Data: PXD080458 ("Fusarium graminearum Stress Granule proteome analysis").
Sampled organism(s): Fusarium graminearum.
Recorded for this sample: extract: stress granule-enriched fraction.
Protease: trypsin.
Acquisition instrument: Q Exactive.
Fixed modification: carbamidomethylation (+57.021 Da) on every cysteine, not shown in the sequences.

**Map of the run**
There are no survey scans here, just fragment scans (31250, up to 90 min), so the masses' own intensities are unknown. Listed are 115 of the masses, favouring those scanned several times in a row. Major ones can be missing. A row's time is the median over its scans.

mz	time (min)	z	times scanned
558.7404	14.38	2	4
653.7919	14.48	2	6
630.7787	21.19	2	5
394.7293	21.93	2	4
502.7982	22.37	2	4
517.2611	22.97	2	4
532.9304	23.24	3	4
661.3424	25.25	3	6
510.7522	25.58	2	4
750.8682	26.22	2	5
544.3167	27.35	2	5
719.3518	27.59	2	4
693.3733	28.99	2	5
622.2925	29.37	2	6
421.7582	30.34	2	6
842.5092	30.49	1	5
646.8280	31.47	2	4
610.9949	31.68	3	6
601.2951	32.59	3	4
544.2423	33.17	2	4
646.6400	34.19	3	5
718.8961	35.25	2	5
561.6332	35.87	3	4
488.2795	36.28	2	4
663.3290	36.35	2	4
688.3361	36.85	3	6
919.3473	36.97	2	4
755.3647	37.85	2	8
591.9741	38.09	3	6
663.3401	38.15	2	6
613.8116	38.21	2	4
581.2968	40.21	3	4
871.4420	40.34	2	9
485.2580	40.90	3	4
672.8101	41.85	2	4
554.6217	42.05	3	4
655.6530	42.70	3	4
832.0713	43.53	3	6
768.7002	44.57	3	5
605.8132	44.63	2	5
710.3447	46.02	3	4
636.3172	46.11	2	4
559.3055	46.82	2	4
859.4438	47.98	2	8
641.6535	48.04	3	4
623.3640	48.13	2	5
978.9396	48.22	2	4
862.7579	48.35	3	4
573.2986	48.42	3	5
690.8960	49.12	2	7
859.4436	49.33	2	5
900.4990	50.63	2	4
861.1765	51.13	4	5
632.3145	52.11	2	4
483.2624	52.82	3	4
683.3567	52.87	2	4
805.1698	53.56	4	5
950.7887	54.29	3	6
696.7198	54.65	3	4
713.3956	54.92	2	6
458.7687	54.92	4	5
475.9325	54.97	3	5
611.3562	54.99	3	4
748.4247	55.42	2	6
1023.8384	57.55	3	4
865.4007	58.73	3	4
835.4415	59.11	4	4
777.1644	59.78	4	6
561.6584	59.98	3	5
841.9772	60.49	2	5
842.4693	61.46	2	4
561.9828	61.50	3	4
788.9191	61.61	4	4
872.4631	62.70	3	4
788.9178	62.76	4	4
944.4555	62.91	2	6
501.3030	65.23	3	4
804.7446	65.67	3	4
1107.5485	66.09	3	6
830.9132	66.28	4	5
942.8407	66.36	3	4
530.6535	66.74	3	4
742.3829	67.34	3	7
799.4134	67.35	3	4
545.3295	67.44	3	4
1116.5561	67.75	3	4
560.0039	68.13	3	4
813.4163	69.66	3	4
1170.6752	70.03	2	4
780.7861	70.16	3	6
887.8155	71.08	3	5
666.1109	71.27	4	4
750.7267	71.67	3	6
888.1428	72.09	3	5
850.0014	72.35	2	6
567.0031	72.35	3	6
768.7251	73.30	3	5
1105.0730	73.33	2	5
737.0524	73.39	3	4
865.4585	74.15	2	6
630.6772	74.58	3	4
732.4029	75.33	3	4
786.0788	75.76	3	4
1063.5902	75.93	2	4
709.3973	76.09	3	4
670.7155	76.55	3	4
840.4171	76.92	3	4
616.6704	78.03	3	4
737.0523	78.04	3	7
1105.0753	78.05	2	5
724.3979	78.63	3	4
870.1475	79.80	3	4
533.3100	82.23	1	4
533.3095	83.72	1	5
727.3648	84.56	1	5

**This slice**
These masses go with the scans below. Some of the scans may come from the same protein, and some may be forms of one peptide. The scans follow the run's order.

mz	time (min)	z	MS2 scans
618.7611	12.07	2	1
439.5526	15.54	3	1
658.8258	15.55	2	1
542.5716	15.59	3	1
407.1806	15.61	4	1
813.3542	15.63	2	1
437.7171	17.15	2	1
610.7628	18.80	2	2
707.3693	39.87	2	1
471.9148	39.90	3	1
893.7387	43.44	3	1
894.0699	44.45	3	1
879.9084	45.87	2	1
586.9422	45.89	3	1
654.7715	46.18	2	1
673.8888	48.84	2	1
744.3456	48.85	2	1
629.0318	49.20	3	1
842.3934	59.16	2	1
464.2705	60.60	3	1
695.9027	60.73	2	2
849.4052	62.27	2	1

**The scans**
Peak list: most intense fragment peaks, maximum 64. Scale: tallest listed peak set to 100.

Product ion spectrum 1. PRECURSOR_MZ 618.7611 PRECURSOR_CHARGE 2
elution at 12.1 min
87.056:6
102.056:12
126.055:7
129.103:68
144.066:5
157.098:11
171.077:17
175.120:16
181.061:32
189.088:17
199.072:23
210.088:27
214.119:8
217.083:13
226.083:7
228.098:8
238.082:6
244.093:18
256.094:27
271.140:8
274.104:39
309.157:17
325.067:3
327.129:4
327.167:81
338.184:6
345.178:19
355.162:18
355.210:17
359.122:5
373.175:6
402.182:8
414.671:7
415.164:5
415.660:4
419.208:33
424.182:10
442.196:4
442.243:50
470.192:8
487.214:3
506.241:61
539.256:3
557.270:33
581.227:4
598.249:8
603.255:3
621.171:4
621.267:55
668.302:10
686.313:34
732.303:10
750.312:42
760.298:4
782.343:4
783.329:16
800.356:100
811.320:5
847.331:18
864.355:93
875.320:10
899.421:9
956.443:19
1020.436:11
Labelled peaks: 175.12 -> y1, 419.21 -> y3, 506.24 -> y4, 621.27 -> y5, 750.31 -> y6, 864.36 -> y7, 1020.44 -> y9, 217.08 -> b2, 274.10 -> b3, 373.18 -> b4, 487.21 -> b5, 355.21 -> y3-CH4SO, 402.18 -> y3-NH3, 442.24 -> y4-CH4SO, 557.27 -> y5-CH4SO, 603.26 -> y5-H2O, 686.31 -> y6-CH4SO, 732.30 -> y6-H2O, 800.36 -> y7-CH4SO, 847.33 -> y7-NH3, 899.42 -> y8-CH4SO, 956.44 -> y9-CH4SO, 199.07 -> b2-H2O, 256.09 -> b3-H2O, 355.16 -> b4-H2O, 470.19 -> b5-NH3, 598.25 -> b6-H2O, 102.06 -> a1, 189.09 -> a2, 345.18 -> a4, 129.10 -> int. GV-CO, 157.10 -> int. GV, 214.12 -> int. VN, 226.08 -> int. NE-H2O, 244.09 -> int. NE, 271.14 -> int. GVN, 359.12 -> int. NED, 87.06 -> N immonium
Proposed peptide: ESGVNEDSPM(ox)R (prob. 99%)

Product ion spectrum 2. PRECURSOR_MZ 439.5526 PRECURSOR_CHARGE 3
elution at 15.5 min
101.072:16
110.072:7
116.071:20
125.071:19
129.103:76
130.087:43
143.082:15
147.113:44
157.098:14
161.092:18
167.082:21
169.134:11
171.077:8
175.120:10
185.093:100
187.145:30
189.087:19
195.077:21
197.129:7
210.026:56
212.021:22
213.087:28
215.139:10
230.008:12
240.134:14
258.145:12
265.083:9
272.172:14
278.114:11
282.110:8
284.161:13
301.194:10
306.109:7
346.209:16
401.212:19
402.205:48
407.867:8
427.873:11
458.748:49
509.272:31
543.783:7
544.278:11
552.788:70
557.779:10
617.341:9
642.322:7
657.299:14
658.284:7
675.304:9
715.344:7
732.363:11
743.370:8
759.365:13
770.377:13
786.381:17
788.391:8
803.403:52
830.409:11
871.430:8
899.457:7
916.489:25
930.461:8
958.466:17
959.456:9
Labelled peaks: 147.11 -> y1, 346.21 -> y3, 617.34 -> y5, 732.36 -> y6, 803.40 -> y7, 402.21 -> y7 2+, 916.49 -> y8, 458.75 -> y8 2+, 509.27 -> y9 2+, 552.79 -> y10 2+, 401.21 -> y11 3+, 213.09 -> b2, 129.10 -> y1-H2O, 130.09 -> y1-NH3, 258.15 -> y2-NH3, 715.34 -> y6-NH3, 786.38 -> y7-NH3, 899.46 -> y8-NH3, 543.78 -> y10-H2O 2+, 544.28 -> y10-NH3 2+, 195.08 -> b2-H2O, 282.11 -> b3-H2O, 185.09 -> a2, 161.09 -> int. ST-CO, 171.08 -> int. ST-H2O, 187.15 -> int. TL-CO, 189.09 -> int. ST, 197.13 -> int. TL-H2O, 215.14 -> int. TL, 101.07 -> Q immonium
Proposed peptide: DPSTLADRDAQK (prob. 99%)

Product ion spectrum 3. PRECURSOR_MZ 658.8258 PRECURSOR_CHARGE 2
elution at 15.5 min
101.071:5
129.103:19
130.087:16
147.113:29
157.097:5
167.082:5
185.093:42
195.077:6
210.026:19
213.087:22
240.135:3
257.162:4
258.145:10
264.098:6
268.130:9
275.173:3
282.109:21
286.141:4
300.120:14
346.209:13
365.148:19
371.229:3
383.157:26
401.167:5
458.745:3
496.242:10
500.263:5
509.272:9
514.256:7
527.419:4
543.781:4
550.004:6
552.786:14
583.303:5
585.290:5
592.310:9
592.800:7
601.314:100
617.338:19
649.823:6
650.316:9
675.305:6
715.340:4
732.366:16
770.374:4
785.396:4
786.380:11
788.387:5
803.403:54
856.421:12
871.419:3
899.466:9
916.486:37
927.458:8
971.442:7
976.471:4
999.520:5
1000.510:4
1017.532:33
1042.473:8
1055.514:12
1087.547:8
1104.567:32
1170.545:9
Same neutral mass as scan 2, at another charge and at about the same time. Recurring here: scan 2's y3, y5, y6, y7, y8, y8 2+, y9 2+ and y10 2+.
Labelled peaks: 147.11 -> y1, 275.17 -> y2, 346.21 -> y3, 617.34 -> y5, 732.37 -> y6, 803.40 -> y7, 916.49 -> y8, 458.75 -> y8 2+, 1017.53 -> y9, 509.27 -> y9 2+, 1104.57 -> y10, 552.79 -> y10 2+, 601.31 -> y11 2+, 213.09 -> b2, 300.12 -> b3, 401.17 -> b4, 514.26 -> b5, 585.29 -> b6, 856.42 -> b8, 971.44 -> b9, 1042.47 -> b10, 1170.55 -> b11, 129.10 -> y1-H2O, 130.09 -> y1-NH3, 257.16 -> y2-H2O, 258.15 -> y2-NH3, 715.34 -> y6-NH3, 785.40 -> y7-H2O, 786.38 -> y7-NH3, 899.47 -> y8-NH3, 999.52 -> y9-H2O, 1000.51 -> y9-NH3, 500.26 -> y9-H2O 2+, 1087.55 -> y10-NH3, 543.78 -> y10-H2O 2+, 592.31 -> y11-H2O 2+, 592.80 -> y11-NH3 2+, 195.08 -> b2-H2O, 282.11 -> b3-H2O, 383.16 -> b4-H2O, 496.24 -> b5-H2O, 185.09 -> a2, 649.82 -> precursor-H2O 2+, 650.32 -> precursor-NH3 2+, 268.13 -> int. PST-H2O, 286.14 -> int. PST, 101.07 -> Q immonium
Proposed peptide: DPSTLADRDAQK (prob. 99%)

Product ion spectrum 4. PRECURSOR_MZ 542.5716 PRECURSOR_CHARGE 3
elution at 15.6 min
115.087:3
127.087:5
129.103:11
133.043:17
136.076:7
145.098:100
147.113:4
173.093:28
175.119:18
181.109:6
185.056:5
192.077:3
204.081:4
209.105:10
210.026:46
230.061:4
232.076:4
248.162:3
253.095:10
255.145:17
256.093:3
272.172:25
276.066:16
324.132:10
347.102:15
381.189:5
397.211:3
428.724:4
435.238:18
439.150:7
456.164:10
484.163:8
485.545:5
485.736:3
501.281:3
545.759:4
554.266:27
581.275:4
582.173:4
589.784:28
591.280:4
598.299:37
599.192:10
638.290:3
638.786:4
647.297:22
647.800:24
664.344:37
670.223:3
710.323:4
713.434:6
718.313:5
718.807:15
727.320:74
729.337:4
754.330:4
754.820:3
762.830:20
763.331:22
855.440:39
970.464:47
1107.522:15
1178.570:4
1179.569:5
Labelled peaks: 175.12 -> y1, 272.17 -> y2, 435.24 -> y3, 598.30 -> y4, 855.44 -> y6, 970.46 -> y7, 485.74 -> y7 2+, 1107.52 -> y8, 554.27 -> y8 2+, 1178.57 -> y9, 589.78 -> y9 2+, 647.30 -> y10 2+, 727.32 -> y11 2+, 762.83 -> y12 2+, 173.09 -> b2, 255.15 -> y2-NH3, 581.28 -> y4-NH3, 638.29 -> y10-H2O 2+, 638.79 -> y10-NH3 2+, 718.31 -> y11-H2O 2+, 718.81 -> y11-NH3 2+, 145.10 -> a2, 181.11 -> int. AH-CO, 204.08 -> int. AC-CO, 209.11 -> int. AH, 232.08 -> int. AC, 253.10 -> int. HD, 276.07 -> int. CD, 324.13 -> int. DAH, 347.10 -> int. ACD, 381.19 -> int. HDK, 484.16 -> int. CDAH, 133.04 -> C(cam) immonium, 136.08 -> Y immonium, 647.80 -> y10 2+ isotope, 763.33 -> y12 2+ isotope, 1179.57 -> y9 isotope
Proposed peptide: TACDAHDKEYYPR (prob. 99%)

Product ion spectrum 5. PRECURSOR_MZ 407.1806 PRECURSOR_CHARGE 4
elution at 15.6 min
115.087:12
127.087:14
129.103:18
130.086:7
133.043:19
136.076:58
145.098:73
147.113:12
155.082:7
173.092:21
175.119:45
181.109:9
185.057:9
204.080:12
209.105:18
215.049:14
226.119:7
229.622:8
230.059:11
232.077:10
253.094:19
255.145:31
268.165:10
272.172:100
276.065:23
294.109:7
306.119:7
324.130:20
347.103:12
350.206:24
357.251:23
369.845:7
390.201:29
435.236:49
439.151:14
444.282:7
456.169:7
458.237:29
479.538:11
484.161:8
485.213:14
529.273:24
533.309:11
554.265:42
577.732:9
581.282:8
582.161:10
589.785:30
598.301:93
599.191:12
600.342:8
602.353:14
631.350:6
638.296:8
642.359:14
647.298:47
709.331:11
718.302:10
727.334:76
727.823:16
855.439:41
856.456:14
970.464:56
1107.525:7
Same neutral mass as scan 4, in a different charge state and at about the same time. Shared peaks include that scan's y3, y4, y6, y7, y8, y8 2+, y9 2+ and y10 2+.
Labelled peaks: 175.12 -> y1, 272.17 -> y2, 435.24 -> y3, 598.30 -> y4, 855.44 -> y6, 970.46 -> y7, 1107.53 -> y8, 554.27 -> y8 2+, 369.85 -> y8 3+, 589.79 -> y9 2+, 647.30 -> y10 2+, 485.21 -> y11 3+, 173.09 -> b2, 255.15 -> y2-NH3, 709.33 -> y5-H2O, 638.30 -> y10-H2O 2+, 718.30 -> y11-H2O 2+, 155.08 -> b2-H2O, 145.10 -> a2, 181.11 -> int. AH-CO, 204.08 -> int. AC-CO, 209.11 -> int. AH, 232.08 -> int. AC, 253.09 -> int. HD, 276.07 -> int. CD, 324.13 -> int. DAH, 347.10 -> int. ACD, 484.16 -> int. CDAH, 133.04 -> C(cam) immonium, 136.08 -> Y immonium
Proposed peptide: TACDAHDKEYYPR (prob. 99%)

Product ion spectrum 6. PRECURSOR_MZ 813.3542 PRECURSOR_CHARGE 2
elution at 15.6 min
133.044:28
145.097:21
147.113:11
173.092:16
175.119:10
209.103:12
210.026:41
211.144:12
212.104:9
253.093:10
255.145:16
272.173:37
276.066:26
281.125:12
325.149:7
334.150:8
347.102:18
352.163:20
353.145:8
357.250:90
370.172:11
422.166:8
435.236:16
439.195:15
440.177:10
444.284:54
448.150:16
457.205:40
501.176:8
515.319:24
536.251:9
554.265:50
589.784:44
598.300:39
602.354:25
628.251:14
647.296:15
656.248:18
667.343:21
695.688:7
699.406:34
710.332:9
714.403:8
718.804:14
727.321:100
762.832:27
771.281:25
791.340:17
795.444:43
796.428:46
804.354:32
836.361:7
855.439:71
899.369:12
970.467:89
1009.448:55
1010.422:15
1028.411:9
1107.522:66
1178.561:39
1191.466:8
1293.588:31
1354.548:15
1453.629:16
Same neutral mass as scan 5, in a different charge state and at about the same time. Recurring here: scan 5's y3, y4, y6, y7, y8, y8 2+, y9 2+ and y10 2+.
Labelled peaks: 175.12 -> y1, 272.17 -> y2, 435.24 -> y3, 598.30 -> y4, 855.44 -> y6, 970.47 -> y7, 1107.52 -> y8, 554.27 -> y8 2+, 1178.56 -> y9, 589.78 -> y9 2+, 1293.59 -> y10, 647.30 -> y10 2+, 1453.63 -> y11, 762.83 -> y12 2+, 173.09 -> b2, 448.15 -> b4, 656.25 -> b6, 771.28 -> b7, 899.37 -> b8, 1028.41 -> b9, 1191.47 -> b10, 1354.55 -> b11, 255.15 -> y2-NH3, 718.80 -> y11-NH3 2+, 501.18 -> b5-H2O, 145.10 -> a2, 628.25 -> a6, 804.35 -> precursor-H2O 2+, 209.10 -> int. AH, 253.09 -> int. HD, 276.07 -> int. CD, 347.10 -> int. ACD, 133.04 -> C(cam) immonium
Proposed peptide: TACDAHDKEYYPR (prob. 99%)

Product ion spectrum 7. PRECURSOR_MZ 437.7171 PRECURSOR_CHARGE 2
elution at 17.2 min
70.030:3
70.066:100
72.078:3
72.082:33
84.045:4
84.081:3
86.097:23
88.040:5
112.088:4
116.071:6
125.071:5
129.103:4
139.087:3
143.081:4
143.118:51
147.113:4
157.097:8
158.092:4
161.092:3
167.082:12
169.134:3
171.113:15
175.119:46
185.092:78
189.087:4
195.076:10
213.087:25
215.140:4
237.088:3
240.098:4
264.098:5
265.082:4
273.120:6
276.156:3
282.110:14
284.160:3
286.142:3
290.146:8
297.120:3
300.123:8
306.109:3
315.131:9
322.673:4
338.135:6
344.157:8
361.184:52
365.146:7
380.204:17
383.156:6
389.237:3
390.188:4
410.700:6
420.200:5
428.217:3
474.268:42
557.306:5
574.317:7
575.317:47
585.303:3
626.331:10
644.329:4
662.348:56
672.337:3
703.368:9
Relative to scan 2, this peptide measures about 442.22 Da lighter. The peaks in common include scan 2's b2. Shifted by that mass: scan 2's y5 to 175.12 (y1 here), y6 to 290.15 (y2 here), y7 to 361.18 (y3 here), y8 to 474.27 (y4 here).
Labelled peaks: 175.12 -> y1, 290.15 -> y2, 361.18 -> y3, 474.27 -> y4, 575.32 -> y5, 662.35 -> y6, 380.20 -> y7 2+, 213.09 -> b2, 300.12 -> b3, 158.09 -> y1-NH3, 273.12 -> y2-NH3, 344.16 -> y3-NH3, 557.31 -> y5-H2O, 322.67 -> y6-H2O 2+, 195.08 -> b2-H2O, 282.11 -> b3-H2O, 383.16 -> b4-H2O, 88.04 -> a1, 185.09 -> a2, 161.09 -> int. ST-CO, 189.09 -> int. ST, 215.14 -> int. TL, 286.14 -> int. PST, 70.07 -> P immonium, 86.10 -> L/I immonium, 112.09 -> R-NH3 immonium
Proposed peptide: DPSTLADR (prob. 99%)

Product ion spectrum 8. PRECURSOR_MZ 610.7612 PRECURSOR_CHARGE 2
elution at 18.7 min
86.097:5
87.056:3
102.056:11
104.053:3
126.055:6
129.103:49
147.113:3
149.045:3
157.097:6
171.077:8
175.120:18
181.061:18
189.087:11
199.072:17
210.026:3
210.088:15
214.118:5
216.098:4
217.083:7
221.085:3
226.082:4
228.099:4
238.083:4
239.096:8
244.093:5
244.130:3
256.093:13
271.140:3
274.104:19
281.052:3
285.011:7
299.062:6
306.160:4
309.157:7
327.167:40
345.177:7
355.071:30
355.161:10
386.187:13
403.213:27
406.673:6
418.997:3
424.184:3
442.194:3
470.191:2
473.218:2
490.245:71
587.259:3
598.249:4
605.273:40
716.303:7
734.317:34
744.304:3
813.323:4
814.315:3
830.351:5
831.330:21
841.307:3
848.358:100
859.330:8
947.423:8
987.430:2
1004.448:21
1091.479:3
Relative to scan 1, the neutral mass is about 16.00 Da lighter. Recurring here: scan 1's b2, b3 and y1. Shifted by that mass: that scan's y3 to 403.21, y4 to 490.25, y5 to 605.27, y6 to 734.32, y7 to 848.36.
Labelled peaks: 175.12 -> y1, 306.16 -> y2, 403.21 -> y3, 490.25 -> y4, 605.27 -> y5, 734.32 -> y6, 848.36 -> y7, 947.42 -> y8, 1004.45 -> y9, 1091.48 -> y10, 217.08 -> b2, 274.10 -> b3, 386.19 -> y3-NH3, 473.22 -> y4-NH3, 587.26 -> y5-H2O, 716.30 -> y6-H2O, 830.35 -> y7-H2O, 831.33 -> y7-NH3, 987.43 -> y9-NH3, 199.07 -> b2-H2O, 256.09 -> b3-H2O, 355.16 -> b4-H2O, 470.19 -> b5-NH3, 598.25 -> b6-H2O, 102.06 -> a1, 189.09 -> a2, 129.10 -> int. GV-CO, 157.10 -> int. GV, 214.12 -> int. VN, 216.10 -> int. NE-CO, 226.08 -> int. NE-H2O, 244.09 -> int. NE, 244.13 -> int. SGV, 271.14 -> int. GVN, 87.06 -> N immonium, 104.05 -> M immonium
Proposed peptide: ESGVNEDSPMR (prob. 99%)

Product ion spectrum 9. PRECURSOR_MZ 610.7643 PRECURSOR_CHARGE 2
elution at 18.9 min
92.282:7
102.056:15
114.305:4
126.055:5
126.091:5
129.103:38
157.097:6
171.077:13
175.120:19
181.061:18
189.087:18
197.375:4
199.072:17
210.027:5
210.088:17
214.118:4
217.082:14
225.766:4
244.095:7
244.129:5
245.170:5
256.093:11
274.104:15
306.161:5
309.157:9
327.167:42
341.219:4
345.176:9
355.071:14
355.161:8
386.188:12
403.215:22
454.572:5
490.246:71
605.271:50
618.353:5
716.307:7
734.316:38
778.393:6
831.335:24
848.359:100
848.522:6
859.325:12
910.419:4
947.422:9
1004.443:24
The same precursor as scan 8 and at about the same time. The peaks in common include scan 8's y2, y3, y4, y5, y6, y7, y8 and y9.
Labelled peaks: 175.12 -> y1, 306.16 -> y2, 403.22 -> y3, 490.25 -> y4, 605.27 -> y5, 734.32 -> y6, 848.36 -> y7, 947.42 -> y8, 1004.44 -> y9, 217.08 -> b2, 274.10 -> b3, 386.19 -> y3-NH3, 716.31 -> y6-H2O, 831.34 -> y7-NH3, 199.07 -> b2-H2O, 256.09 -> b3-H2O, 355.16 -> b4-H2O, 102.06 -> a1, 189.09 -> a2, 129.10 -> int. GV-CO, 157.10 -> int. GV, 214.12 -> int. VN, 244.10 -> int. NE, 244.13 -> int. SGV
Proposed peptide: ESGVNEDSPMR (prob. 99%)

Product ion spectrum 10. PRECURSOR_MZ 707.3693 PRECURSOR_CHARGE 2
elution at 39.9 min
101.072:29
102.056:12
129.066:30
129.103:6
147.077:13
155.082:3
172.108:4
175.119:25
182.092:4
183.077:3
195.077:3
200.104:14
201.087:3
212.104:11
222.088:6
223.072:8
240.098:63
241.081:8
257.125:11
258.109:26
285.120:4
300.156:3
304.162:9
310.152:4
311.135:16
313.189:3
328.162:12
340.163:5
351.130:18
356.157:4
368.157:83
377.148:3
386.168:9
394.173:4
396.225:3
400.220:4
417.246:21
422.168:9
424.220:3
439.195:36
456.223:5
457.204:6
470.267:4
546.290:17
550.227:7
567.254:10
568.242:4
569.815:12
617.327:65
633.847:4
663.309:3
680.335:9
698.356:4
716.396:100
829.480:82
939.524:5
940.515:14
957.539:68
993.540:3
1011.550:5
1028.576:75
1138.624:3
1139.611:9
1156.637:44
Labelled peaks: 175.12 -> y1, 304.16 -> y2, 417.25 -> y3, 546.29 -> y4, 617.33 -> y5, 716.40 -> y6, 829.48 -> y7, 957.54 -> y8, 1028.58 -> y9, 1156.64 -> y10, 258.11 -> b2, 386.17 -> b3, 457.20 -> b4, 400.22 -> y3-NH3, 939.52 -> y8-H2O, 940.52 -> y8-NH3, 470.27 -> y8-H2O 2+, 1011.55 -> y9-NH3, 1138.62 -> y10-H2O, 1139.61 -> y10-NH3, 569.82 -> y10-H2O 2+, 633.85 -> y11-H2O 2+, 240.10 -> b2-H2O, 241.08 -> b2-NH3, 368.16 -> b3-H2O, 439.20 -> b4-H2O, 567.25 -> b5-H2O, 568.24 -> b5-NH3, 680.34 -> b6-H2O, 102.06 -> a1, 172.11 -> int. QA-CO, 183.08 -> int. AE-H2O, 200.10 -> int. QA, 201.09 -> int. AE, 257.13 -> int. QQ, 300.16 -> int. VAE, 313.19 -> int. AQI, 328.16 -> int. QQA, 456.22 -> int. QQAQ, 101.07 -> Q immonium
Proposed peptide: EQQAQIVAELER (prob. 99%)

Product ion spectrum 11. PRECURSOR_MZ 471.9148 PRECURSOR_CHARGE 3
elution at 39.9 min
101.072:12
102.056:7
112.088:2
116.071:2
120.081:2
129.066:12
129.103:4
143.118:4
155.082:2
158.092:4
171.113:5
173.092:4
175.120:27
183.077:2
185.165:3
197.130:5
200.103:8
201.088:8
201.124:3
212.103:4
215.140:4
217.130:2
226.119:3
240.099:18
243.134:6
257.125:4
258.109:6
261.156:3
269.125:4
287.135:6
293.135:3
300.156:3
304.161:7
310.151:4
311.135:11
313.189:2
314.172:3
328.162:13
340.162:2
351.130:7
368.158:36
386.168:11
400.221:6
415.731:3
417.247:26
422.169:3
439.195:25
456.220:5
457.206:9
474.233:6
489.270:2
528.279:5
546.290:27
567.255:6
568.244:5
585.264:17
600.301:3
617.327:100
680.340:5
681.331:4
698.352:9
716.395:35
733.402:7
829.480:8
Same neutral mass as scan 10, in a different charge state and at about the same time. Recurring here: scan 10's b4, y1, y2, y3, y4, y5, y6 and y7.
Labelled peaks: 175.12 -> y1, 304.16 -> y2, 417.25 -> y3, 546.29 -> y4, 617.33 -> y5, 716.40 -> y6, 829.48 -> y7, 258.11 -> b2, 386.17 -> b3, 457.21 -> b4, 585.26 -> b5, 698.35 -> b6, 158.09 -> y1-NH3, 287.14 -> y2-NH3, 400.22 -> y3-NH3, 528.28 -> y4-H2O, 600.30 -> y5-NH3, 240.10 -> b2-H2O, 368.16 -> b3-H2O, 439.20 -> b4-H2O, 567.26 -> b5-H2O, 680.34 -> b6-H2O, 102.06 -> a1, 143.12 -> int. VA-CO, 171.11 -> int. VA, 173.09 -> int. AE-CO, 183.08 -> int. AE-H2O, 200.10 -> int. QA, 201.09 -> int. AE, 215.14 -> int. EL-CO, 243.13 -> int. EL, 257.13 -> int. QQ, 300.16 -> int. VAE, 313.19 -> int. AQI, 314.17 -> int. AEL, 328.16 -> int. QQA, 456.22 -> int. QQAQ, 101.07 -> Q immonium, 112.09 -> R-NH3 immonium
Proposed peptide: EQQAQIVAELER (prob. 99%)

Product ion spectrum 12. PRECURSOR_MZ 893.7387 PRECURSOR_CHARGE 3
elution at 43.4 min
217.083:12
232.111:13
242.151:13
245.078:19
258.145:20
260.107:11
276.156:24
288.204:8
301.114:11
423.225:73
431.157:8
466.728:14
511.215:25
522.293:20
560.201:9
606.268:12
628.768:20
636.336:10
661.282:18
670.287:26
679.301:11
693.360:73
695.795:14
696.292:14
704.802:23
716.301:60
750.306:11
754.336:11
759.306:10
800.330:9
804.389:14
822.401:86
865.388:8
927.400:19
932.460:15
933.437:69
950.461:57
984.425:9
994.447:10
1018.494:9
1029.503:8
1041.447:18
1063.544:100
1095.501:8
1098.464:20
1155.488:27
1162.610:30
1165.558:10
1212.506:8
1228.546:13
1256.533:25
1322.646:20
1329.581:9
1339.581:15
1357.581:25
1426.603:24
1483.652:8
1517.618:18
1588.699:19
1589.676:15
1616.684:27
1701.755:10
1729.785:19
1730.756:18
Labelled peaks: 276.16 -> y2, 423.23 -> y3, 522.29 -> y4, 636.34 -> y5, 693.36 -> y6, 822.40 -> y7, 950.46 -> y8, 1063.54 -> y9, 1162.61 -> y10, 1322.65 -> y11, 245.08 -> b2, 431.16 -> b3, 560.20 -> b4, 716.30 -> b5, 927.40 -> b7, 984.43 -> b8, 1041.45 -> b9, 1098.46 -> b10, 1155.49 -> b11, 1256.53 -> b12, 628.77 -> b12 2+, 1357.58 -> b13, 679.30 -> b13 2+, 1517.62 -> b14, 759.31 -> b14 2+, 1616.68 -> b15, 1729.79 -> b16, 865.39 -> b16 2+, 258.15 -> y2-H2O, 804.39 -> y7-H2O, 932.46 -> y8-H2O, 933.44 -> y8-NH3, 466.73 -> y8-H2O 2+, 1339.58 -> b13-H2O, 670.29 -> b13-H2O 2+, 750.31 -> b14-H2O 2+, 800.33 -> b15-NH3 2+, 217.08 -> a2, 1228.55 -> a12, 1329.58 -> a13, 232.11 -> int. CV-CO, 242.15 -> int. LQ, 260.11 -> int. CV, 301.11 -> int. EGN
Proposed peptide: DEWERPNGGGGTTCVLQEGNVFEK (prob. 99%)

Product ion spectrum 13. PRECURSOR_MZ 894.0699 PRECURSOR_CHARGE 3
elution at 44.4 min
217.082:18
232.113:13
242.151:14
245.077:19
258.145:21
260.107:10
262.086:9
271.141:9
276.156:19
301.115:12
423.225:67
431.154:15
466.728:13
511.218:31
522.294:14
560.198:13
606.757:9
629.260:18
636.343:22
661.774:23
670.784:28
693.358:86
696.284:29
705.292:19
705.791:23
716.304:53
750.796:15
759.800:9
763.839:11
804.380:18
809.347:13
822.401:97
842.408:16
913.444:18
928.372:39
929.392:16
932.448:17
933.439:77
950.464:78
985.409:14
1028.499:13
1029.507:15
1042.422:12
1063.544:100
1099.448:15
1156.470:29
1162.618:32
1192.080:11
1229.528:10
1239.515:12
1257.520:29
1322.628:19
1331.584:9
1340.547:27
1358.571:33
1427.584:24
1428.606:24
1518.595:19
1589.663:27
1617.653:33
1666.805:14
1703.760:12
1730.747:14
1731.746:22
Relative to scan 12, the neutral mass is about 0.99 Da heavier. Shared peaks include that scan's y4, y5, y6, y7, y8, y9, y10 and y11. Moved by the same mass: that scan's b8 to 985.41, b9 to 1042.42, b10 to 1099.45, b11 to 1156.47, b12 to 1257.52.
Labelled peaks: 276.16 -> y2, 423.23 -> y3, 522.29 -> y4, 636.34 -> y5, 693.36 -> y6, 822.40 -> y7, 950.46 -> y8, 1063.54 -> y9, 1162.62 -> y10, 1322.63 -> y11, 245.08 -> b2, 431.15 -> b3, 560.20 -> b4, 716.30 -> b5, 928.37 -> b7, 985.41 -> b8, 1042.42 -> b9, 1099.45 -> b10, 1156.47 -> b11, 1257.52 -> b12, 629.26 -> b12 2+, 1358.57 -> b13, 1518.60 -> b14, 759.80 -> b14 2+, 1617.65 -> b15, 809.35 -> b15 2+, 1730.75 -> b16, 258.15 -> y2-H2O, 804.38 -> y7-H2O, 932.45 -> y8-H2O, 933.44 -> y8-NH3, 466.73 -> y8-H2O 2+, 1239.52 -> b12-H2O, 1340.55 -> b13-H2O, 670.78 -> b13-H2O 2+, 750.80 -> b14-H2O 2+, 217.08 -> a2, 1229.53 -> a12, 1589.66 -> a15, 232.11 -> int. CV-CO, 242.15 -> int. LQ, 260.11 -> int. CV, 262.09 -> int. TC, 271.14 -> int. GNV, 301.12 -> int. EGN, 1731.75 -> b16 isotope
Proposed peptide: DEWERPN(deam)GGGGTTCVLQEGNVFEK (prob. 98%)

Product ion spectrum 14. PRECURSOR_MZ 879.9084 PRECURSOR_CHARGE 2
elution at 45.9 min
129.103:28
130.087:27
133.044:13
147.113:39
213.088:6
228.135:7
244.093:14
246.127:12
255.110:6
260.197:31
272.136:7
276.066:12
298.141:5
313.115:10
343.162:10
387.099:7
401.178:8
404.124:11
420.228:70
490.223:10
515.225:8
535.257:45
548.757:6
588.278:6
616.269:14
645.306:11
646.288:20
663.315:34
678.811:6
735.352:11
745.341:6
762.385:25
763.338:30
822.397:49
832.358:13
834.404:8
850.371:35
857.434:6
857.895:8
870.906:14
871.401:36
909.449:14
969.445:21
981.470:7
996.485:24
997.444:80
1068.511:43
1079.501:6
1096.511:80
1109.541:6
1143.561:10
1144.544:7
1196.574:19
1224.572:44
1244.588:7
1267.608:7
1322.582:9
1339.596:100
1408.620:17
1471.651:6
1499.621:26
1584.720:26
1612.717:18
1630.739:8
Labelled peaks: 147.11 -> y1, 260.20 -> y2, 420.23 -> y3, 535.26 -> y4, 663.32 -> y5, 762.39 -> y6, 909.45 -> y7, 996.49 -> y8, 1143.56 -> y9, 1244.59 -> y10, 822.40 -> y13 2+, 272.14 -> b2, 401.18 -> b3, 515.23 -> b4, 616.27 -> b5, 763.34 -> b6, 850.37 -> b7, 997.44 -> b8, 1096.51 -> b9, 548.76 -> b9 2+, 1224.57 -> b10, 1339.60 -> b11, 1499.62 -> b12, 1612.72 -> b13, 129.10 -> y1-H2O, 130.09 -> y1-NH3, 645.31 -> y5-H2O, 646.29 -> y5-NH3, 255.11 -> b2-NH3, 832.36 -> b7-H2O, 490.22 -> b8-H2O 2+, 1322.58 -> b11-NH3, 588.28 -> a5, 969.45 -> a8, 1068.51 -> a9, 1196.57 -> a10, 1584.72 -> a13, 870.91 -> precursor-H2O 2+, 871.40 -> precursor-NH3 2+, 228.14 -> int. VQ, 244.09 -> int. EN, 276.07 -> int. DC, 343.16 -> int. VQD, 404.12 -> int. QDC, 133.04 -> C(cam) immonium
Proposed peptide: DRENTFSFVQDCLK (prob. 99%)

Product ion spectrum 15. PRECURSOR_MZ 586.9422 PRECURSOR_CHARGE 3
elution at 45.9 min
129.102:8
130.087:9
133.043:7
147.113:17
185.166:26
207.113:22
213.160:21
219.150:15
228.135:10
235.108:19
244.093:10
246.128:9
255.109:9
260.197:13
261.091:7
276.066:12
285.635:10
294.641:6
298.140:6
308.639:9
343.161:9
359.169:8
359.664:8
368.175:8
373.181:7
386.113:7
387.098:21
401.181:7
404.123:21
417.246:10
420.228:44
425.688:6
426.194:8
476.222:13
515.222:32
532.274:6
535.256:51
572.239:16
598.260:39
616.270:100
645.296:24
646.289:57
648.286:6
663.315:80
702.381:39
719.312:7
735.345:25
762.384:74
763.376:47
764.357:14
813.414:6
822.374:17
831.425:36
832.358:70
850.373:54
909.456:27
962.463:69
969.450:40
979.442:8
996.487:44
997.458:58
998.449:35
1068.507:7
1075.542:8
The same neutral mass as scan 14, in a different charge state and at about the same time. Shared peaks include that scan's y1, y2, y3, y4, y5, y6, y7 and y8.
Labelled peaks: 147.11 -> y1, 260.20 -> y2, 420.23 -> y3, 535.26 -> y4, 663.32 -> y5, 762.38 -> y6, 909.46 -> y7, 996.49 -> y8, 401.18 -> b3, 515.22 -> b4, 616.27 -> b5, 308.64 -> b5 2+, 850.37 -> b7, 425.69 -> b7 2+, 129.10 -> y1-H2O, 130.09 -> y1-NH3, 646.29 -> y5-NH3, 735.35 -> y12-H2O 2+, 255.11 -> b2-NH3, 598.26 -> b5-H2O, 832.36 -> b7-H2O, 373.18 -> a3, 822.37 -> a7, 207.11 -> int. FS-CO, 228.14 -> int. VQ, 235.11 -> int. FS, 244.09 -> int. EN, 276.07 -> int. DC, 343.16 -> int. VQD, 404.12 -> int. QDC, 133.04 -> C(cam) immonium
Proposed peptide: DRENTFSFVQDCLK (prob. 99%)
Further peaks fit a co-eluting peptide: VLMEGLDLER (2+, m/z 587.81): 213.16 -> b2, 417.25 -> y3, 532.27 -> y4, 702.38 -> y6, 831.43 -> y7, 962.46 -> y8, 1075.54 -> y9

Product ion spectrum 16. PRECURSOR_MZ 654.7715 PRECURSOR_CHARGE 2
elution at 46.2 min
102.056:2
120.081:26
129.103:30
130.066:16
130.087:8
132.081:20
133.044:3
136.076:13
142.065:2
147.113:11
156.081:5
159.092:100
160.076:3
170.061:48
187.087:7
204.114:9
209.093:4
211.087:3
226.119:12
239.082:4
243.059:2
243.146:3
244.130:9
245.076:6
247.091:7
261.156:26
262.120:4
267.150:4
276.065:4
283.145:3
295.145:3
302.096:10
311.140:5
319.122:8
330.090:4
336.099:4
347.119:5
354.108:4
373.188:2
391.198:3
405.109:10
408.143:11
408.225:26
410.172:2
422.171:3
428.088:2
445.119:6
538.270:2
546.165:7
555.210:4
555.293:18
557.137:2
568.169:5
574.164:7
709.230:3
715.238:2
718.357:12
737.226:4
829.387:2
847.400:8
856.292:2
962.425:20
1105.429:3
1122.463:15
Labelled peaks: 147.11 -> y1, 261.16 -> y2, 408.23 -> y3, 555.29 -> y4, 718.36 -> y5, 847.40 -> y6, 962.43 -> y7, 1122.46 -> y8, 347.12 -> b2, 129.10 -> y1-H2O, 130.09 -> y1-NH3, 243.15 -> y2-H2O, 244.13 -> y2-NH3, 391.20 -> y3-NH3, 538.27 -> y4-NH3, 829.39 -> y6-H2O, 1105.43 -> y8-NH3, 319.12 -> a2, 245.08 -> int. DE, 262.12 -> int. FN, 267.15 -> int. FF-CO, 276.07 -> int. CD, 283.15 -> int. YF-CO, 295.15 -> int. FF, 311.14 -> int. YF, 405.11 -> int. CDE, 408.14 -> int. DEY, 555.21 -> int. DEYF, 568.17 -> int. CDEY, 102.06 -> E immonium, 120.08 -> F immonium, 133.04 -> C(cam) immonium, 136.08 -> Y immonium, 159.09 -> W immonium
Proposed peptide: WCDEYFFNK (prob. 99%)

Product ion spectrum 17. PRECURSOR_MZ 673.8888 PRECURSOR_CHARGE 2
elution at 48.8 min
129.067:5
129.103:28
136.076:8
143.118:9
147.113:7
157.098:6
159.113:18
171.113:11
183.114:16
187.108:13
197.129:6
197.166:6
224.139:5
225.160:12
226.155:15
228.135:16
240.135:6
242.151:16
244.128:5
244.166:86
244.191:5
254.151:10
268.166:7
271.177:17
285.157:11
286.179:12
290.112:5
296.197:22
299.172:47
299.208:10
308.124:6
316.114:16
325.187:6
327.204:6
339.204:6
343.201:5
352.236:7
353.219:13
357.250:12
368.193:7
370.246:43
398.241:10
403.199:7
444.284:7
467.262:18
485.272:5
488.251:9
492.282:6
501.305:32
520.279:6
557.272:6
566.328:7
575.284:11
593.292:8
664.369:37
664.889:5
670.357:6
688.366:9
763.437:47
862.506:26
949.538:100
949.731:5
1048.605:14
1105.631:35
Labelled peaks: 147.11 -> y1, 244.17 -> y2, 357.25 -> y3, 444.28 -> y4, 501.31 -> y5, 664.37 -> y6, 763.44 -> y7, 862.51 -> y8, 949.54 -> y9, 1048.61 -> y10, 1105.63 -> y11, 129.07 -> b2, 242.15 -> b3, 299.17 -> b4, 398.24 -> b5, 485.27 -> b6, 129.10 -> y1-H2O, 226.16 -> y2-H2O, 224.14 -> b3-H2O, 467.26 -> b6-H2O, 566.33 -> b7-H2O, 271.18 -> a4, 370.25 -> a5, 664.89 -> precursor-H2O 2+, 143.12 -> int. GL-CO, 157.10 -> int. GV, 159.11 -> int. VS-CO, 171.11 -> int. GL, 187.11 -> int. VS, 228.14 -> int. GLG, 244.13 -> int. GVS, 268.17 -> int. VSV-H2O, 286.18 -> int. VSV, 290.11 -> int. YGS-H2O, 308.12 -> int. YGS, 327.20 -> int. GLGV, 343.20 -> int. GVSV, 136.08 -> Y immonium
Proposed peptide: AGLGVSVVYGSLPK (prob. 99%)

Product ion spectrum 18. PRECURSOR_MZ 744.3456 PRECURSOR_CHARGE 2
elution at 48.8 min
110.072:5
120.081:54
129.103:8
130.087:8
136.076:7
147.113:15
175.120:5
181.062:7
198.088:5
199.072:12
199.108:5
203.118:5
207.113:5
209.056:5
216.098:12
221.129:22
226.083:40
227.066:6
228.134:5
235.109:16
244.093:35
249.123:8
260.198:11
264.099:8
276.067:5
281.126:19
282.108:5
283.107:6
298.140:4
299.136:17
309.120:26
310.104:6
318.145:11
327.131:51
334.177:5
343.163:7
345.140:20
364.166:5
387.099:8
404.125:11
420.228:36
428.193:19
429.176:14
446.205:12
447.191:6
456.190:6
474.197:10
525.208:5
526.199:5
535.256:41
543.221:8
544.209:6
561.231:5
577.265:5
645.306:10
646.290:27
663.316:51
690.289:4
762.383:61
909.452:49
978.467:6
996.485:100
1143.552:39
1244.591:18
Compared with scan 14, this peptide measures about 271.13 Da lighter. Recurring here: that scan's y3, y4, y5, y6, y7, y8, y9 and y10. Shifted by that mass: that scan's b4 to 244.09 (b2 here), b5 to 345.14 (b3 here).
Labelled peaks: 147.11 -> y1, 260.20 -> y2, 420.23 -> y3, 535.26 -> y4, 663.32 -> y5, 762.38 -> y6, 909.45 -> y7, 996.49 -> y8, 1143.55 -> y9, 1244.59 -> y10, 244.09 -> b2, 345.14 -> b3, 129.10 -> y1-H2O, 130.09 -> y1-NH3, 645.31 -> y5-H2O, 646.29 -> y5-NH3, 978.47 -> y8-H2O, 226.08 -> b2-H2O, 227.07 -> b2-NH3, 327.13 -> b3-H2O, 474.20 -> b4-H2O, 561.23 -> b5-H2O, 216.10 -> a2, 207.11 -> int. FS-CO, 221.13 -> int. TF-CO, 228.13 -> int. VQ, 235.11 -> int. FS, 249.12 -> int. TF, 276.07 -> int. DC, 334.18 -> int. SFV, 343.16 -> int. VQD, 404.13 -> int. QDC, 120.08 -> F immonium
Proposed peptide: ENTFSFVQDCLK (prob. 99%)

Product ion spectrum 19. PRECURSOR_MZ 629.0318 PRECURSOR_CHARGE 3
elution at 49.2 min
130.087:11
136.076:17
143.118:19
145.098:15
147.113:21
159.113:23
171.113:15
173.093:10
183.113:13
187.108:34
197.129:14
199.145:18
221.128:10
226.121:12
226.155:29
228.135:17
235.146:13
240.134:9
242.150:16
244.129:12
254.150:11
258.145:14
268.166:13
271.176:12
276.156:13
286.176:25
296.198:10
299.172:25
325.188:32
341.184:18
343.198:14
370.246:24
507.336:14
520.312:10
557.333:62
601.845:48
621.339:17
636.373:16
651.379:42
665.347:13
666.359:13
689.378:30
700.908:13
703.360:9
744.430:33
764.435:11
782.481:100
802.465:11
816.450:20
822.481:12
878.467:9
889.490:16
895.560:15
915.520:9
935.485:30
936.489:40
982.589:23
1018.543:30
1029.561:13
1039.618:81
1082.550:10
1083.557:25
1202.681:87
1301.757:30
Against scan 17, this peptide measures about 538.31 Da heavier. The peaks in common include scan 17's b3, b4 and y1. Shifted by that mass: that scan's y2 to 782.48 (y7 here), y3 to 895.56 (y8 here), y4 to 982.59 (y9 here), y5 to 1039.62 (y10 here), y6 to 1202.68 (y11 here).
Labelled peaks: 147.11 -> y1, 276.16 -> y2, 557.33 -> y5, 782.48 -> y7, 895.56 -> y8, 982.59 -> y9, 1039.62 -> y10, 520.31 -> y10 2+, 1202.68 -> y11, 601.85 -> y11 2+, 1301.76 -> y12, 651.38 -> y12 2+, 700.91 -> y13 2+, 744.43 -> y14 2+, 822.48 -> y16 2+, 242.15 -> b3, 299.17 -> b4, 130.09 -> y1-NH3, 258.15 -> y2-H2O, 271.18 -> a4, 143.12 -> int. GL-CO, 159.11 -> int. VS-CO, 171.11 -> int. GL, 187.11 -> int. VS, 199.15 -> int. VV, 226.12 -> int. GVS-H2O, 226.16 -> int. PK, 228.14 -> int. GLG, 244.13 -> int. GVS, 268.17 -> int. VSV-H2O, 286.18 -> int. VSV, 343.20 -> int. GVSV, 636.37 -> int. PKPAIE, 136.08 -> Y immonium
Proposed peptide: AGLGVSVVYGSLPKPAIEK (prob. 99%)

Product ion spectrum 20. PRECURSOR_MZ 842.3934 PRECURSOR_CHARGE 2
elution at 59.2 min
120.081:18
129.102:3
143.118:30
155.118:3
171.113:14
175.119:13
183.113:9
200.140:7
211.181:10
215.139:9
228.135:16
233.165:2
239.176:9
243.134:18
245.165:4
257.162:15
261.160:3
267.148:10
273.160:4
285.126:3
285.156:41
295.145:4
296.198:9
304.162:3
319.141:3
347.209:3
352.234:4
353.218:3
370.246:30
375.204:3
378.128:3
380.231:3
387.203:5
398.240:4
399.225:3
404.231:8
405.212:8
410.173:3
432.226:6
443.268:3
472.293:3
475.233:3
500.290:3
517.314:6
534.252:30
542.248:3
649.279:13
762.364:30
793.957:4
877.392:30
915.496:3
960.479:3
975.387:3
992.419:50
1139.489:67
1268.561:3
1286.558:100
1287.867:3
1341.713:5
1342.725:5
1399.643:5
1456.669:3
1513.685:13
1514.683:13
Labelled peaks: 175.12 -> y1, 304.16 -> y2, 405.21 -> y3, 534.25 -> y4, 649.28 -> y5, 762.36 -> y6, 877.39 -> y7, 992.42 -> y8, 1139.49 -> y9, 1286.56 -> y10, 1399.64 -> y11, 1456.67 -> y12, 1513.69 -> y13, 171.11 -> b2, 228.14 -> b3, 285.16 -> b4, 398.24 -> b5, 387.20 -> y3-H2O, 975.39 -> y8-NH3, 267.15 -> b4-H2O, 380.23 -> b5-H2O, 143.12 -> a2, 200.14 -> a3, 257.16 -> a4, 370.25 -> a5, 233.17 -> int. IF-CO, 261.16 -> int. IF, 295.15 -> int. FF, 375.20 -> int. GGIF, 378.13 -> int. FDD, 410.17 -> int. FFD, 120.08 -> F immonium, 1514.68 -> y13 isotope
Proposed peptide: GIGGIFFDDLDETER (prob. 99%)

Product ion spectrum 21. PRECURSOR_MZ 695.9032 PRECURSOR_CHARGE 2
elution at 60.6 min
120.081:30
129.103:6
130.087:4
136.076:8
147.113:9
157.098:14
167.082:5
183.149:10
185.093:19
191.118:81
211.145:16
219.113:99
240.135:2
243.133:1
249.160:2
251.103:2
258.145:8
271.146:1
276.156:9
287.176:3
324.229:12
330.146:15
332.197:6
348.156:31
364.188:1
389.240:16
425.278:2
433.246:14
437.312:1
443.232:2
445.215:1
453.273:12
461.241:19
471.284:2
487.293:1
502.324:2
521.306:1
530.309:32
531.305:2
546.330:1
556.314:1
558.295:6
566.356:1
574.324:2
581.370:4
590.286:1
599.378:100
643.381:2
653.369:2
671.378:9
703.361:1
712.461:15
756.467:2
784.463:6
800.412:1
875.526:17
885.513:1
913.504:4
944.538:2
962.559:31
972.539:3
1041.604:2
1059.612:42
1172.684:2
Labelled peaks: 147.11 -> y1, 276.16 -> y2, 389.24 -> y3, 502.32 -> y4, 599.38 -> y5, 712.46 -> y6, 875.53 -> y7, 962.56 -> y8, 1059.61 -> y9, 530.31 -> y9 2+, 219.11 -> b2, 332.20 -> b3, 129.10 -> y1-H2O, 130.09 -> y1-NH3, 258.15 -> y2-H2O, 581.37 -> y5-H2O, 1041.60 -> y9-H2O, 521.31 -> y9-H2O 2+, 191.12 -> a2, 157.10 -> int. PS-CO, 167.08 -> int. PS-H2O, 183.15 -> int. LP-CO, 185.09 -> int. PS, 211.15 -> int. LP, 243.13 -> int. IE, 251.10 -> int. SY, 324.23 -> int. IPI, 330.15 -> int. PSY-H2O, 348.16 -> int. PSY, 364.19 -> int. SYI, 437.31 -> int. IPII, 453.27 -> int. PIIE, 461.24 -> int. LPSY, 487.29 -> int. YIPI, 558.30 -> int. PSYIP, 671.38 -> int. PSYIPI, 120.08 -> F immonium, 136.08 -> Y immonium
Proposed peptide: AFLPSYIPIIEK (prob. 99%)

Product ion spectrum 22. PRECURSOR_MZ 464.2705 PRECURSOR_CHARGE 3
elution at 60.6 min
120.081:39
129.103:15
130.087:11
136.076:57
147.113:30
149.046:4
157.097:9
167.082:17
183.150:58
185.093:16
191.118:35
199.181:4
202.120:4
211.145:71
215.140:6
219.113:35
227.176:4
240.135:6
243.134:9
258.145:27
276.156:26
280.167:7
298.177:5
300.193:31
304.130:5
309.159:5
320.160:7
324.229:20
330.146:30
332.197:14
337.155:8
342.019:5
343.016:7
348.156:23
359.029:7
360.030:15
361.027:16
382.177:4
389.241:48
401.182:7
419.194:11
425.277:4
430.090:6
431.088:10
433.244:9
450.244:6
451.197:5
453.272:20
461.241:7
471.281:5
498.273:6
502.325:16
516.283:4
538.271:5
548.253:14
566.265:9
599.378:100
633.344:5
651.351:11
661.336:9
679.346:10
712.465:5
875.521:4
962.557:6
Same neutral mass as scan 21, at another charge and at about the same time. Shared peaks include that scan's y1, y2, y3, y4, y5, y6, y7 and y8.
Labelled peaks: 147.11 -> y1, 276.16 -> y2, 389.24 -> y3, 502.33 -> y4, 599.38 -> y5, 300.19 -> y5 2+, 712.47 -> y6, 875.52 -> y7, 962.56 -> y8, 219.11 -> b2, 332.20 -> b3, 516.28 -> b5, 679.35 -> b6, 129.10 -> y1-H2O, 130.09 -> y1-NH3, 258.15 -> y2-H2O, 498.27 -> b5-H2O, 661.34 -> b6-H2O, 191.12 -> a2, 651.35 -> a6, 157.10 -> int. PS-CO, 167.08 -> int. PS-H2O, 183.15 -> int. LP-CO, 185.09 -> int. PS, 199.18 -> int. II-CO, 211.15 -> int. LP, 215.14 -> int. IE-CO, 227.18 -> int. II, 243.13 -> int. IE, 280.17 -> int. LPS-H2O, 298.18 -> int. LPS, 324.23 -> int. IPI, 330.15 -> int. PSY-H2O, 348.16 -> int. PSY, 453.27 -> int. PIIE, 461.24 -> int. LPSY, 120.08 -> F immonium, 136.08 -> Y immonium
Proposed peptide: AFLPSYIPIIEK (prob. 99%)

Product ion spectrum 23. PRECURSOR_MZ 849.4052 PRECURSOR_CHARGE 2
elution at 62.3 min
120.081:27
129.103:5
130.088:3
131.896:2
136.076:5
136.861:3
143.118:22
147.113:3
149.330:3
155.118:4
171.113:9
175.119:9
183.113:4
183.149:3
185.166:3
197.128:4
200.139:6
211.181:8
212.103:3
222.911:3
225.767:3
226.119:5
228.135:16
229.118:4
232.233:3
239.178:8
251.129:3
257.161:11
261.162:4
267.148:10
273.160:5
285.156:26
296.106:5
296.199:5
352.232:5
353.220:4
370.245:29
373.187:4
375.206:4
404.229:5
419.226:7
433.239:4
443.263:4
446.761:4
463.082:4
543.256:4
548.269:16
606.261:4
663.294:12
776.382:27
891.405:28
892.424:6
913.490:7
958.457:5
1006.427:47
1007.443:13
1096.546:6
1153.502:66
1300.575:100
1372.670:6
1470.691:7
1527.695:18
Compared with scan 20, the neutral mass is about 14.02 Da heavier. Shared peaks include that scan's b2, b3, b4 and y1. Shifted by that mass: that scan's y3 to 419.23, y4 to 548.27, y5 to 663.29, y6 to 776.38, y7 to 891.41.
Labelled peaks: 175.12 -> y1, 419.23 -> y3, 548.27 -> y4, 663.29 -> y5, 776.38 -> y6, 891.41 -> y7, 1006.43 -> y8, 1153.50 -> y9, 1300.58 -> y10, 1470.69 -> y12, 1527.70 -> y13, 171.11 -> b2, 228.14 -> b3, 285.16 -> b4, 267.15 -> b4-H2O, 143.12 -> a2, 200.14 -> a3, 257.16 -> a4, 229.12 -> int. DL, 261.16 -> int. IF, 375.21 -> int. GGIF, 120.08 -> F immonium
Proposed peptide: GIGGIFFDDLDETE(me)R (prob. 85%) / something unlisted (prob. 15%)

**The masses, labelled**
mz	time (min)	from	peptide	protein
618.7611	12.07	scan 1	ESGVNEDSPM(ox)R	coproporphyrinogen oxidase (A0A8H3JSV0)
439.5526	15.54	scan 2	DPSTLADRDAQK	coproporphyrinogen oxidase (A0A8H3JSV0)
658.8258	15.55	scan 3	DPSTLADRDAQK	coproporphyrinogen oxidase (A0A8H3JSV0)
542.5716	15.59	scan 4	TACDAHDKEYYPR	coproporphyrinogen oxidase (A0A8H3JSV0)
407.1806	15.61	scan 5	TACDAHDKEYYPR	coproporphyrinogen oxidase (A0A8H3JSV0)
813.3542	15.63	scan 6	TACDAHDKEYYPR	coproporphyrinogen oxidase (A0A8H3JSV0)
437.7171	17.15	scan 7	DPSTLADR	coproporphyrinogen oxidase (A0A8H3JSV0)
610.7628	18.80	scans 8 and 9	ESGVNEDSPMR	coproporphyrinogen oxidase (A0A8H3JSV0)
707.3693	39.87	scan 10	EQQAQIVAELER	coproporphyrinogen oxidase (A0A8H3JSV0)
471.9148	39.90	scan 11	EQQAQIVAELER	coproporphyrinogen oxidase (A0A8H3JSV0)
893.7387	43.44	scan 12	DEWERPNGGGGTTCVLQEGNVFEK	coproporphyrinogen oxidase (A0A8H3JSV0)
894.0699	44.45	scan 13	DEWERPN(deam)GGGGTTCVLQEGNVFEK	coproporphyrinogen oxidase (A0A8H3JSV0)
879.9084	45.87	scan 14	DRENTFSFVQDCLK	coproporphyrinogen oxidase (A0A8H3JSV0)
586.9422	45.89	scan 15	DRENTFSFVQDCLK	coproporphyrinogen oxidase (A0A8H3JSV0)
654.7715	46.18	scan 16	WCDEYFFNK	coproporphyrinogen oxidase (A0A8H3JSV0)
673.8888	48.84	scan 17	AGLGVSVVYGSLPK	coproporphyrinogen oxidase (A0A8H3JSV0)
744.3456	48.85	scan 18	ENTFSFVQDCLK	coproporphyrinogen oxidase (A0A8H3JSV0)
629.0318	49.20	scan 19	AGLGVSVVYGSLPKPAIEK	coproporphyrinogen oxidase (A0A8H3JSV0)
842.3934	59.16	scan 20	GIGGIFFDDLDETER	coproporphyrinogen oxidase (A0A8H3JSV0)
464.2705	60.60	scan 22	AFLPSYIPIIEK	coproporphyrinogen oxidase (A0A8H3JSV0)
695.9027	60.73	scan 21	AFLPSYIPIIEK	coproporphyrinogen oxidase (A0A8H3JSV0)
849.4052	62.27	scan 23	GIGGIFFDDLDETE(me)R	coproporphyrinogen oxidase (A0A8H3JSV0)

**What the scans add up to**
- Scans 1, 2, 3, 4, 5, 6, 7, 8, 9, 10, 11, 12, 13, 14, 15, 16, 17, 18, 19, 20, 21, 22 and 23: 13 peptides of coproporphyrinogen oxidase (MDCFG202_LOCUS117588, A0A8H3JSV0, Gibberella zeae). These scans cover residues 78-89, 92-102, 111-122, 131-173, 255-267, 271-279 and 286-326 of its 408 residues.